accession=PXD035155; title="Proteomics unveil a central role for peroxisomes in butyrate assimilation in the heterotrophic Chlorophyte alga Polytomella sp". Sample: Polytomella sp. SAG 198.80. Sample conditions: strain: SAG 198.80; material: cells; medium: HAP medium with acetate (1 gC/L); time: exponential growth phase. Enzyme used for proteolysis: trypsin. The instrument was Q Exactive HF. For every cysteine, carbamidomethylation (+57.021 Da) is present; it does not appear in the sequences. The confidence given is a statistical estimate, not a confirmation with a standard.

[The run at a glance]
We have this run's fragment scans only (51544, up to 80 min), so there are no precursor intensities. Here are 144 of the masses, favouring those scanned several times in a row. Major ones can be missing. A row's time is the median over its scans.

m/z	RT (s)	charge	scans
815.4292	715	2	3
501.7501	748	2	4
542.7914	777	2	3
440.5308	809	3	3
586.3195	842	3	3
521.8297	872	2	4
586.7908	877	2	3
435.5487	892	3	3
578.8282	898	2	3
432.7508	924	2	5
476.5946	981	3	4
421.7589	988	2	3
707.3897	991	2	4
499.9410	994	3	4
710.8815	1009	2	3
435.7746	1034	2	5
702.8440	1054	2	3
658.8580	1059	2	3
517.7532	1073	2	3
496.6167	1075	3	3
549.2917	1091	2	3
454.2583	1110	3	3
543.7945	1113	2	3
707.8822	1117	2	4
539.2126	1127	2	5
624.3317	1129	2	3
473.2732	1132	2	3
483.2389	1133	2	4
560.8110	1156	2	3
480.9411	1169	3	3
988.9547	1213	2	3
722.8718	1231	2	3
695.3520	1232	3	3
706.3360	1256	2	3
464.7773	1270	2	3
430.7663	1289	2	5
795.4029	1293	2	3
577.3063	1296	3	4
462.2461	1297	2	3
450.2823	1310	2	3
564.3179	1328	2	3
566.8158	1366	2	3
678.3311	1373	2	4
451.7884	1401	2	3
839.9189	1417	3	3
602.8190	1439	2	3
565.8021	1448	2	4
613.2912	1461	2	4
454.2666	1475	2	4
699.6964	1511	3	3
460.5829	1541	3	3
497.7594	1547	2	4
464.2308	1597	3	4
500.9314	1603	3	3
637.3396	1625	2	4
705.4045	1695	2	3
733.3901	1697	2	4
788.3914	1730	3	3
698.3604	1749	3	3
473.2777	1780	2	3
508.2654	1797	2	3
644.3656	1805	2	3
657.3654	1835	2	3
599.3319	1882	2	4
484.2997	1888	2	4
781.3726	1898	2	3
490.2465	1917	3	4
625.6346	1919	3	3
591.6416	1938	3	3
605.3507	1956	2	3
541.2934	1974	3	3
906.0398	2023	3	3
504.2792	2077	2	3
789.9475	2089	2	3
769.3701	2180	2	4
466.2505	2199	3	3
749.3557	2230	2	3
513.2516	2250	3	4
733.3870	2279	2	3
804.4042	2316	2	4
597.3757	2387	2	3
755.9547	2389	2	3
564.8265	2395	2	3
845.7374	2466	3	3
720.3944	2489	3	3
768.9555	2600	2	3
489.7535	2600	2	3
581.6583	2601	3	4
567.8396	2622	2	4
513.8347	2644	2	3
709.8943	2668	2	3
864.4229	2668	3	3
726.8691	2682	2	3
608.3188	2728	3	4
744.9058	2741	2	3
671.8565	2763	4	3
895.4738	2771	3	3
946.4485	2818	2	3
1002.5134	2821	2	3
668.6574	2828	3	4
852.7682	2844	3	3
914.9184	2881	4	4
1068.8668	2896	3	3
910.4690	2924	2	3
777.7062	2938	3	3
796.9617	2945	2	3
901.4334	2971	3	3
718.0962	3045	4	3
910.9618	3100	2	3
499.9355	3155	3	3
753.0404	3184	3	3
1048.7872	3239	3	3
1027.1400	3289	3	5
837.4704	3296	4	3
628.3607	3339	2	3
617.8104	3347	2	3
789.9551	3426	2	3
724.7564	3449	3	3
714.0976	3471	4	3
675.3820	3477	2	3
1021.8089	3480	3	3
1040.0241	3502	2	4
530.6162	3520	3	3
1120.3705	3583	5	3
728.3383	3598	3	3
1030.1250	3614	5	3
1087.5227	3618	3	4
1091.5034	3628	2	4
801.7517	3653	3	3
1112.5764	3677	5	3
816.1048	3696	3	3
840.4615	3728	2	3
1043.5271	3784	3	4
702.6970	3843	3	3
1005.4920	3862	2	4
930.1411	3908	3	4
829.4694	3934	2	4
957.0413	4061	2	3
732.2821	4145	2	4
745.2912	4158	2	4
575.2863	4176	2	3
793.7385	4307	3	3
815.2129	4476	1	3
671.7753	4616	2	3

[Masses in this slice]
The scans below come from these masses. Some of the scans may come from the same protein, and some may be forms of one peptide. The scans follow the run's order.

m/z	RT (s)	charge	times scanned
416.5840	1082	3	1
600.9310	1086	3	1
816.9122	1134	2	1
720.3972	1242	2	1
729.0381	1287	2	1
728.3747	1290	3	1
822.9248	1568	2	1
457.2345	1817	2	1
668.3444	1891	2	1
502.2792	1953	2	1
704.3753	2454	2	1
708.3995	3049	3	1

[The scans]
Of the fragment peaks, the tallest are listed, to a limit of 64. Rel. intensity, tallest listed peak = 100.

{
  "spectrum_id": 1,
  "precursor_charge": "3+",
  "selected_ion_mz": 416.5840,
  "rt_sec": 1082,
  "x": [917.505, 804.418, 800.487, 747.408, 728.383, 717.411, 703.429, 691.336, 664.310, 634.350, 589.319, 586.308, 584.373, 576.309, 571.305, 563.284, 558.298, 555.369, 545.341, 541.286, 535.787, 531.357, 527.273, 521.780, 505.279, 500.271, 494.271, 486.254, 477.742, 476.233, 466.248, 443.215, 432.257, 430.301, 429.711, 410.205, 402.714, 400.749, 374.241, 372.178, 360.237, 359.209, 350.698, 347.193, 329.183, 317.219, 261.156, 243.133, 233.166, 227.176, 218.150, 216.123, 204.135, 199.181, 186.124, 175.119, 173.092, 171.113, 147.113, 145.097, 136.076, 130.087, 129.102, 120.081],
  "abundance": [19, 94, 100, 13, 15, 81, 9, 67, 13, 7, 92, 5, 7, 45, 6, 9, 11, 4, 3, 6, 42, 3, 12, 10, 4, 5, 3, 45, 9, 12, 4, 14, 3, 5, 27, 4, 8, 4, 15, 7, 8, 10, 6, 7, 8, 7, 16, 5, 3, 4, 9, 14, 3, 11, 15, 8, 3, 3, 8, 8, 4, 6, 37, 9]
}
Labelled peaks: 147.113 [y1 +K], 317.219 [y3 +GI], 430.301 [y4 +I], 531.357 [y5 +T], 703.429 [y7 +TA], 800.487 [y8 +P], 400.749 [y8²⁺], 173.092 [b2 +TA], 129.102 [y1-H2O], 130.087 [y1-NH3], 584.373 [y6-H2O], 145.097 [a2], 120.081 [imm. F]
Peptide candidates:
#1 TAFKPTATIGIK - 0.99

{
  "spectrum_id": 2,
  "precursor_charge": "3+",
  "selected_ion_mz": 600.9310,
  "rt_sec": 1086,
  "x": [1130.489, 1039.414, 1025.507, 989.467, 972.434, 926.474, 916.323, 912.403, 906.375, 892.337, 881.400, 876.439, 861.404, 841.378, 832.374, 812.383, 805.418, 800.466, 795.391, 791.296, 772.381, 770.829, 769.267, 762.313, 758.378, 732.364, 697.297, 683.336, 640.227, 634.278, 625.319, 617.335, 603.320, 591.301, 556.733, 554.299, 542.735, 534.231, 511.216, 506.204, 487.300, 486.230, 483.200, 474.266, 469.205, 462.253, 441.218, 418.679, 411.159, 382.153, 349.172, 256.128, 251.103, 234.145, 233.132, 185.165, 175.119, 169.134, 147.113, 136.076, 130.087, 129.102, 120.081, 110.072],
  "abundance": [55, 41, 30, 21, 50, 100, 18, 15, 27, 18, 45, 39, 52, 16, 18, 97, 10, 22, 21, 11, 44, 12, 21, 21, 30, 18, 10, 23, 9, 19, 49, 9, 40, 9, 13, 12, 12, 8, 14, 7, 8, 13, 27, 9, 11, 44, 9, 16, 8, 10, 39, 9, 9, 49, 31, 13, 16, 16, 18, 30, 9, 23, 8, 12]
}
Labelled peaks: 147.113 [y1 +K], 234.145 [y2 +S], 349.172 [y3 +D], 462.253 [y4 +I], 625.319 [y5 +Y], 772.381 [y6 +F], 1130.489 [y9 +NDE], 634.278 [y10²⁺ +H], 770.829 [y13²⁺ +GSE], 534.231 [b5], 129.102 [y1-H2O], 130.087 [y1-NH3], 762.313 [y13-NH3²⁺], 506.204 [b9-H2O²⁺], 233.132 [a2], 411.159 [internal-GSEH], 110.072 [imm. H], 120.081 [imm. F], 136.076 [imm. Y]
Peptide candidates:
#1 M[Oxidation]LGSEHNDEFYIDSK - 0.99
Likely co-fragmented peptide: VLQEGNVWEK (2+, m/z 601.31): 732.364 [y6], 861.404 [y7], 926.474 [b8], 989.467 [y8]

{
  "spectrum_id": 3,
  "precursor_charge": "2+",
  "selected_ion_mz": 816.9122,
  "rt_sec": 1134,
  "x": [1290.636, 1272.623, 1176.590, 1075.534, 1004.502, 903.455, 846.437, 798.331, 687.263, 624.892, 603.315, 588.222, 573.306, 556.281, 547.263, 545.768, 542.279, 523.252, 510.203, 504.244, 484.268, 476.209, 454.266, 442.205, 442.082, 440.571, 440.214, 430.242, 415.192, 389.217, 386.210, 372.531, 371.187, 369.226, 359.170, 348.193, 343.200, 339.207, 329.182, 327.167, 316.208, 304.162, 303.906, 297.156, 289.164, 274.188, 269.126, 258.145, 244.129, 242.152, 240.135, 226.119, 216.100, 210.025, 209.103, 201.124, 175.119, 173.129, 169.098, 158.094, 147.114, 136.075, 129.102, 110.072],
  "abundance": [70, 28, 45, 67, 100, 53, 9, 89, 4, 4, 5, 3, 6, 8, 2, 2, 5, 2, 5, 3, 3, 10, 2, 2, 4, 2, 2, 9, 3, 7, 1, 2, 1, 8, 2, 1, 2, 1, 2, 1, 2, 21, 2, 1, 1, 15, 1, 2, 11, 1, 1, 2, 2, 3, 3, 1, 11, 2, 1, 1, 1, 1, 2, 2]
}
Labelled peaks: 175.119 [y1 +R], 274.188 [y2 +V], 389.217 [y3 +D], 504.244 [y4 +D], 603.315 [y5 +V], 846.437 [y8 +GSV], 903.455 [y9 +G], 1004.502 [y10 +T], 1075.534 [y11 +A], 1176.590 [y12 +T], 1290.636 [y13 +N], 244.129 [b3 +SGV], 343.200 [b4 +V], 158.094 [y1-NH3], 1272.623 [y13-H2O], 226.119 [b3-H2O], 440.214 [b5-NH3], 216.100 [internal-NT]
Peptide candidates:
#1 SGVVNTATGGSVVDDVR - 0.99

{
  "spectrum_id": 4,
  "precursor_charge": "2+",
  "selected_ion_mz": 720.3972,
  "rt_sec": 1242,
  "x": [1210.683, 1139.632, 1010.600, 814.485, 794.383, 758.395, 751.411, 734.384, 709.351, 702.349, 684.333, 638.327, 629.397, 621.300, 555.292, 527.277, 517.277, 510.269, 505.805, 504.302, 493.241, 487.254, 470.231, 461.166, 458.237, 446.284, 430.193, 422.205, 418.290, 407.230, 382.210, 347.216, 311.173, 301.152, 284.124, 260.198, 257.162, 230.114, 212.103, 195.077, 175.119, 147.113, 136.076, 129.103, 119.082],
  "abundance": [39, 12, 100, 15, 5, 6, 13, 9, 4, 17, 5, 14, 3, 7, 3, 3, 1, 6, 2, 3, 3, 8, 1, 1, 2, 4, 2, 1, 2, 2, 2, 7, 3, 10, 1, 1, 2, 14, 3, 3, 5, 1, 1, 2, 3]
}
Labelled peaks: 147.113 [y1 +K], 260.198 [y2 +L], 629.397 [y5 +QQI], 814.485 [y7 +NA], 1010.600 [y9 +PV], 505.805 [y9²⁺], 1139.632 [y10 +E], 1210.683 [y11 +A], 230.114 [b2 +TQ], 301.152 [b3 +A], 430.193 [b4 +E], 129.103 [y1-H2O], 212.103 [b2-H2O], 284.124 [b3-NH3], 311.173 [internal-PVN], 382.210 [internal-PVNA], 510.269 [internal-PVNAQ], 638.327 [internal-PVNAQQ]
Peptide candidates:
#1 TQAEPVNAQQILK - 0.99

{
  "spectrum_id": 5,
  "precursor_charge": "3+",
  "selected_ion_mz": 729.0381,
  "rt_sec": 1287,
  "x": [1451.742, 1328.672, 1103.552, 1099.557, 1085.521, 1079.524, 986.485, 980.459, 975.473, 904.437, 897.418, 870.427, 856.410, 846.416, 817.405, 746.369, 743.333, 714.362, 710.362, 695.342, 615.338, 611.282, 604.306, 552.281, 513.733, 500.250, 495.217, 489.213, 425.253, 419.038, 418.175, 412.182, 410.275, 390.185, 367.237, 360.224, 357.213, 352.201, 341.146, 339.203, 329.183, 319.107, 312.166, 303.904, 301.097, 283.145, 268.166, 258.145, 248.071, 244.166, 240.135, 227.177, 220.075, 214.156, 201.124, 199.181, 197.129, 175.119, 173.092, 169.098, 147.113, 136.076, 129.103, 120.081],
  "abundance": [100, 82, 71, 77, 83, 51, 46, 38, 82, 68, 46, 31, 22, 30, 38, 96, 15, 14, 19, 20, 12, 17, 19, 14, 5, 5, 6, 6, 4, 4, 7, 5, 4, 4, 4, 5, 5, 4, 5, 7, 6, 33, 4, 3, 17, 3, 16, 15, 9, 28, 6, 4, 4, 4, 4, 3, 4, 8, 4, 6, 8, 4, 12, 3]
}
Labelled peaks: 147.113 [y1 +K], 244.166 [y2 +P], 615.338 [y5 +QKD], 986.485 [y9], 1099.557 [y10 +I], 1328.672 [y12 +TQ], 248.071 [b2 +CS], 319.107 [b3 +A], 418.175 [b4 +V], 489.213 [b5 +A], 129.103 [y1-H2O], 301.097 [b3-H2O], 904.437 [b18-NH3²⁺], 220.075 [a2], 240.135 [internal-APA], 258.145 [internal-SAV], 268.166 [internal-VAP], 329.183 [internal-VTQ], 339.203 [internal-AVAP]
Peptide candidates:
#1 CSAVAPAVVTQIDQGAQKDPK picked at isotope +2 - 0.99

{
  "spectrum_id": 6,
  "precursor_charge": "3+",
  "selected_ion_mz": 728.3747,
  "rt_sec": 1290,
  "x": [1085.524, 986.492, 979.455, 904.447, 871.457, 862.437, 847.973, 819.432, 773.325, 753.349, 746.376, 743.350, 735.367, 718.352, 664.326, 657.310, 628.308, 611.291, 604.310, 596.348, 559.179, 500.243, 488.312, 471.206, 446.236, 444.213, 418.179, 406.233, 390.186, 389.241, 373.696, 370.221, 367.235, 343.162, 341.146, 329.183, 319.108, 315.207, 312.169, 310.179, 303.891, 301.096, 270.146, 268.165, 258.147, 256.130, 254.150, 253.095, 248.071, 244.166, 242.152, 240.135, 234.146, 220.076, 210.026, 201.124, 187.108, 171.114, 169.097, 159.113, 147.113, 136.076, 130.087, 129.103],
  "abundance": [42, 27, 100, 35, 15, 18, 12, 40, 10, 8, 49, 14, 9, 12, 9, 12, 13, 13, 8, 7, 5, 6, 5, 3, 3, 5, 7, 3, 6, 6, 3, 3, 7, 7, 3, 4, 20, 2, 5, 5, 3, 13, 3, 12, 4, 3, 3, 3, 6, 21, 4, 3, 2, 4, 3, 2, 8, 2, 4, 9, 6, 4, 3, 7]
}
Labelled peaks: 147.113 [y1 +K], 244.166 [y2 +P], 871.457 [y8], 986.492 [y9 +D], 248.071 [b2 +CS], 319.108 [b3 +A], 418.179 [b4 +V], 657.310 [b7 +APA], 129.103 [y1-H2O], 130.087 [y1-NH3], 301.096 [b3-H2O], 471.206 [b5-H2O], 904.447 [b18-NH3²⁺], 220.076 [a2], 240.135 [internal-APA], 242.152 [internal-AVA], 258.147 [internal-SAV], 268.165 [internal-VAP], 329.183 [internal-VTQ], 367.235 [internal-PAVV]
Peptide candidates:
#1 CSAVAPAVVTQIDQGAQKDPK - 0.90

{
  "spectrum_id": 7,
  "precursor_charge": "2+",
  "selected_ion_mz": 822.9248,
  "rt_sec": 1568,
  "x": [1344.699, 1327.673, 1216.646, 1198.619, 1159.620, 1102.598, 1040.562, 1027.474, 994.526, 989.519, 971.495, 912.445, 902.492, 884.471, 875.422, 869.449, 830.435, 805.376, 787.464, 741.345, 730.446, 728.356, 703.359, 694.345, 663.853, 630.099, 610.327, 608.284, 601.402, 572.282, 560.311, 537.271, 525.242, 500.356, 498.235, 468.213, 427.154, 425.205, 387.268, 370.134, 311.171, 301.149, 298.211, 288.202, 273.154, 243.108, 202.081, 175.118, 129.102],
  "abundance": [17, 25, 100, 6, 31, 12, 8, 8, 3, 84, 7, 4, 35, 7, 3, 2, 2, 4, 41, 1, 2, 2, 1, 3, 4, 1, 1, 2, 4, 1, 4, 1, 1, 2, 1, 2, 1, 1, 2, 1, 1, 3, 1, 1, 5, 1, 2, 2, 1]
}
Labelled peaks: 175.118 [y1 +R], 288.202 [y2 +L], 387.268 [y3 +V], 500.356 [y4 +I], 601.402 [y5 +T], 730.446 [y6 +E], 787.464 [y7 +G], 902.492 [y8 +N[Deamidated]], 989.519 [y9 +S], 1102.598 [y10 +I], 1159.620 [y11 +G], 1216.646 [y12 +G], 1344.699 [y13 +Q], 202.081 [b3 +SGG], 301.149 [b4 +V], 884.471 [y8-H2O], 1198.619 [y12-H2O], 1327.673 [y13-NH3], 663.853 [y13-H2O²⁺], 468.213 [b6-H2O], 525.242 [b7-H2O], 273.154 [a4], 243.108 [internal-QGG]
Peptide candidates:
#1 SGGVQGGISN[Deamidated]GETIVLR - 0.99

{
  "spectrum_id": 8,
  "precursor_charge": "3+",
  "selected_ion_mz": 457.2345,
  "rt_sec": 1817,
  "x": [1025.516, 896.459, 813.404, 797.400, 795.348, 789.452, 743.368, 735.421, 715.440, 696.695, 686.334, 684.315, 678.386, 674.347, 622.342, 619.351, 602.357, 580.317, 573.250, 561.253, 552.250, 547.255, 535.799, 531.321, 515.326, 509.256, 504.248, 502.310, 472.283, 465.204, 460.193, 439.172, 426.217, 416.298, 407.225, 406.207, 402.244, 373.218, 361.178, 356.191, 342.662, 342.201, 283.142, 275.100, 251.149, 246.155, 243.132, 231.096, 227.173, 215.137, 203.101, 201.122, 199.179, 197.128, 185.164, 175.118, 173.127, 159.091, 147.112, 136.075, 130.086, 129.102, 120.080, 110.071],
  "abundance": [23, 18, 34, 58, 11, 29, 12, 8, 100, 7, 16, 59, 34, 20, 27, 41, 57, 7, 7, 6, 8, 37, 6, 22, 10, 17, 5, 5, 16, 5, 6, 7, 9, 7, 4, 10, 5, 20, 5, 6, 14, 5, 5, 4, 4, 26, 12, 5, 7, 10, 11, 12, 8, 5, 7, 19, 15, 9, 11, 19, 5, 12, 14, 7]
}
Labelled peaks: 175.118 [y1 +R], 246.155 [y2 +A], 361.178 [y3 +D], 547.255 [y4 +W], 684.315 [y5 +H], 342.662 [y5²⁺], 797.400 [y6 +L], 896.459 [y7 +V], 1025.516 [y8 +E], 231.096 [b2 +TE], 504.248 [y8-H2O²⁺], 203.101 [a2], 342.201 [internal-IEV], 439.172 [internal-HWD], 552.250 [internal-LHWD], 110.071 [imm. H], 159.091 [imm. W]
Peptide candidates:
#1 TEIEVLHWDAR picked at isotope +1 - 0.99

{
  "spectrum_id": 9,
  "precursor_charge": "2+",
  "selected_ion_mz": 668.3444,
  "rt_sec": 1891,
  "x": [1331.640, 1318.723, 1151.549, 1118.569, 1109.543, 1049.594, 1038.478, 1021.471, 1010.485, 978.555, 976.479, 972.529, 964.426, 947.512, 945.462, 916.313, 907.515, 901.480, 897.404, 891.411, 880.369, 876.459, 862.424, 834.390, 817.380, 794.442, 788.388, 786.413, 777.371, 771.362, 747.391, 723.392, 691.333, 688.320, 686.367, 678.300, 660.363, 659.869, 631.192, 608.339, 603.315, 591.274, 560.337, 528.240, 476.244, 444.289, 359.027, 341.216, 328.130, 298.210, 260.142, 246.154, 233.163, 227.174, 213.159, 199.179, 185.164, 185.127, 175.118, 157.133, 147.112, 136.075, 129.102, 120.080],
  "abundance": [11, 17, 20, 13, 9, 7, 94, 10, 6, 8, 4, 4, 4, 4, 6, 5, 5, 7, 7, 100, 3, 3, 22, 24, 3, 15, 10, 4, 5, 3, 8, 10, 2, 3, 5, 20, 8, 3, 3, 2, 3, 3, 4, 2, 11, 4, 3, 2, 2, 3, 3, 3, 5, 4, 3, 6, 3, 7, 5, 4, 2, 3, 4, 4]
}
Labelled peaks: 175.118 [y1 +R], 246.154 [y2 +A], 476.244 [y4 +TE], 591.274 [y5 +D], 678.300 [y6 +S], 777.371 [y7 +V], 834.390 [y8 +G], 891.411 [y9 +G], 1038.478 [y10 +F], 185.127 [b2 +AL], 298.210 [b3 +L], 157.133 [a2], 199.179 [internal-LL-CO], 227.174 [internal-LL], 120.080 [imm. F]
Peptide candidates:
#1 ALLFGGVSDTEAR - 0.99

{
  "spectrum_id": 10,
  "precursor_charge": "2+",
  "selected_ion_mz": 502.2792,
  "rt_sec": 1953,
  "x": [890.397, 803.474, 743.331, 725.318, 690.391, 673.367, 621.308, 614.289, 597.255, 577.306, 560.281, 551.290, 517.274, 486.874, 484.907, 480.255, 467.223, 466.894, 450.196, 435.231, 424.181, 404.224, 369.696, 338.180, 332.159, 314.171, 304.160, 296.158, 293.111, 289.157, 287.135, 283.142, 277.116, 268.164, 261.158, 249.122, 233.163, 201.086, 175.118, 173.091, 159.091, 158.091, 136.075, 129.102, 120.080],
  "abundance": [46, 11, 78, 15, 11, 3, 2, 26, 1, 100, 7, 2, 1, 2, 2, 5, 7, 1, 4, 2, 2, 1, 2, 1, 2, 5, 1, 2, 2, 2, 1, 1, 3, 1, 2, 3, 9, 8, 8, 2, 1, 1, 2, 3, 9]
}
Labelled peaks: 175.118 [y1 +R], 480.255 [y4 +SFA], 577.306 [y5 +P], 289.157 [y5²⁺], 690.391 [y6 +I], 803.474 [y7 +L], 201.086 [b2 +EA], 314.171 [b3 +L], 158.091 [y1-NH3], 560.281 [y5-NH3], 673.367 [y6-NH3], 296.158 [b3-H2O], 173.091 [a2], 332.159 [internal-PSF], 120.080 [imm. F]
Peptide candidates:
#1 EALIPSFAR - 0.99
Likely co-fragmented peptide: LFEFYER (2+, m/z 502.25): 261.158 [b2], 304.160 [y2], 467.223 [y3], 614.289 [y4], 743.331 [y5], 890.397 [y6]

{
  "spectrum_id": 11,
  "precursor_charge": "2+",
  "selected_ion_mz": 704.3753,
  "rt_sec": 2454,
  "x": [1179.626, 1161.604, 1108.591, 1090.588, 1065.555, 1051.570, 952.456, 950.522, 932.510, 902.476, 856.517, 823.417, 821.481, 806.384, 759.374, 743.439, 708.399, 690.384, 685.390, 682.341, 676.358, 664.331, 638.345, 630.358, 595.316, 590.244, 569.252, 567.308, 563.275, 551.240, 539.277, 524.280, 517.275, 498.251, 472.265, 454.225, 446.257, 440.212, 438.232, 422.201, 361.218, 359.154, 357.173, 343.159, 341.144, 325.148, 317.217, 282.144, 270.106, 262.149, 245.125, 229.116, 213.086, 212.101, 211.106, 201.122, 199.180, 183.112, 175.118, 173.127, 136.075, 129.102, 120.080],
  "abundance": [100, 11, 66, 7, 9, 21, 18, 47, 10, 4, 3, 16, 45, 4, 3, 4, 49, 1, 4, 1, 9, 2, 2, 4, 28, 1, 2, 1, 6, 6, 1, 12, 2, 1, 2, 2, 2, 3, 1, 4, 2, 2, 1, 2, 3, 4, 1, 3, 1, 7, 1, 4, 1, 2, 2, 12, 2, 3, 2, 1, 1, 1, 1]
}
Labelled peaks: 175.118 [y1 +R], 262.149 [y2 +S], 361.218 [y3 +V], 524.280 [y4 +Y], 595.316 [y5 +A], 708.399 [y6 +L], 821.481 [y7 +I], 950.522 [y8 +E], 1051.570 [y9 +T], 1108.591 [y10 +G], 1179.626 [y11 +A], 229.116 [b2 +EV], 357.173 [b4 +AG], 245.125 [y2-NH3], 690.384 [y6-H2O], 932.510 [y8-H2O], 1090.588 [y10-H2O], 211.106 [b2-H2O], 282.144 [b3-H2O], 440.212 [b5-H2O], 569.252 [b6-H2O], 682.341 [b7-H2O], 201.122 [a2], 359.154 [internal-AGTE], 136.075 [imm. Y]
Peptide candidates:
#1 EVAGTEILAYVSR - 0.99

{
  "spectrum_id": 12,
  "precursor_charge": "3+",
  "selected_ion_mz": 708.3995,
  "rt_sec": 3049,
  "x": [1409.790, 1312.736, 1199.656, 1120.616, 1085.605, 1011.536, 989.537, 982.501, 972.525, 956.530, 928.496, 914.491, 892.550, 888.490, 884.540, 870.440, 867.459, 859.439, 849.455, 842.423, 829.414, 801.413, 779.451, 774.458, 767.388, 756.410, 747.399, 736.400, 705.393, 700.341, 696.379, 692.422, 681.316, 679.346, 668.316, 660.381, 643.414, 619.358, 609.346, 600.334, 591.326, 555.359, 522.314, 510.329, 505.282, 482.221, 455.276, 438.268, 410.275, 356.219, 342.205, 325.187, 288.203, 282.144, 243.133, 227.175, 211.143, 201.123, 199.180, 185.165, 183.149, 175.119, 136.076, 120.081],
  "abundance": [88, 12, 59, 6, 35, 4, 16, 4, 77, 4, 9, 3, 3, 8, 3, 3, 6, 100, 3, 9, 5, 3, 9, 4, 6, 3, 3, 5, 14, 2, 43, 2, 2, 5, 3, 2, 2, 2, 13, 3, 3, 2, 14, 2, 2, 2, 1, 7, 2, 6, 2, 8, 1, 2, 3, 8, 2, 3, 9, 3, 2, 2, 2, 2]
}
Labelled peaks: 175.119 [y1 +R], 288.203 [y2 +L], 522.314 [y4 +PH], 609.346 [y5 +S], 696.379 [y6 +S], 859.439 [y7 +Y], 972.525 [y8 +L], 1085.605 [y9 +L], 1199.656 [y10 +N], 600.334 [y10²⁺], 1312.736 [y11 +L], 1409.790 [y12 +P], 705.393 [y12²⁺], 227.175 [b2 +LL], 356.219 [b3 +E], 505.282 [y4-NH3], 679.346 [y6-NH3], 842.423 [y7-NH3], 199.180 [a2], 183.149 [internal-PL-CO], 211.143 [internal-PL], 243.133 [internal-LE], 325.187 [internal-PLN], 438.268 [internal-PLNL], 136.076 [imm. Y]
Peptide candidates:
#1 LLEVASTPLNLLYSSPHLR - 0.99

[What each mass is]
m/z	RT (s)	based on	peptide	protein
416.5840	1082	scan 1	TAFKPTATIGIK	Chorismate synthase (A0A7S0VEP0)
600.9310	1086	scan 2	M[Oxidation]LGSEHNDEFYIDSK	Chorismate synthase (A0A7S0VEP0)
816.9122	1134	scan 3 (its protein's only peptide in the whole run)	SGVVNTATGGSVVDDVR	procollagen-proline 4-dioxygenase (A0A7S0YFG9) (rests on one peptide)
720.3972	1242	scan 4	TQAEPVNAQQILK	Uncharacterized protein (A0A7S0UMR7)
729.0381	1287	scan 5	CSAVAPAVVTQIDQGAQKDPK picked at isotope +2	Stalled ribosome sensor GCN1-like N-terminal domain-containing protein (A0A7S0YD09)
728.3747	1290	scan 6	CSAVAPAVVTQIDQGAQKDPK	Stalled ribosome sensor GCN1-like N-terminal domain-containing protein (A0A7S0YD09)
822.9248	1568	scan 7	SGGVQGGISN[Deamidated]GETIVLR	Chorismate synthase (A0A7S0VEP0)
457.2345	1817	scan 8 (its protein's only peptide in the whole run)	TEIEVLHWDAR picked at isotope +1	procollagen-proline 4-dioxygenase (A0A7S0YFG9) (rests on one peptide)
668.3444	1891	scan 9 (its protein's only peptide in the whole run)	ALLFGGVSDTEAR	DUF4110 domain-containing protein (A0A7S0UYK7) (rests on one peptide)
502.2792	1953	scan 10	EALIPSFAR	Uncharacterized protein (A0A7S0UMR7)
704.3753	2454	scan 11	EVAGTEILAYVSR	Chorismate synthase (A0A7S0VEP0)
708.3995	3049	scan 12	LLEVASTPLNLLYSSPHLR	Stalled ribosome sensor GCN1-like N-terminal domain-containing protein (A0A7S0YD09)

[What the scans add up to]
- Scans 1, 2, 7 and 11: 4 peptides of Chorismate synthase (PPAR00522_LOCUS17488, A0A7S0VEP0, Polytomella parva). These scans cover residues 175-187, 286-300 and 311-339 of its 401 residues.
- Scans 3 and 8: 2 peptides of procollagen-proline 4-dioxygenase (PPAR00522_LOCUS12793, A0A7S0YFG9, Polytomella parva). These scans cover residues 32-42 and 69-85 of its 288 residues.
- Scans 4 and 10: 2 peptides of Uncharacterized protein (PPAR00522_LOCUS695, A0A7S0UMR7, Polytomella parva). These scans cover residues 60-68 and 128-140 of its 257 residues.
- Scans 5, 6 and 12: 2 peptides of Stalled ribosome sensor GCN1-like N-terminal domain-containing protein (PPAR00522_LOCUS9794, A0A7S0YD09, Polytomella parva). These scans cover residues 124-142 and 452-472 of its 693 residues.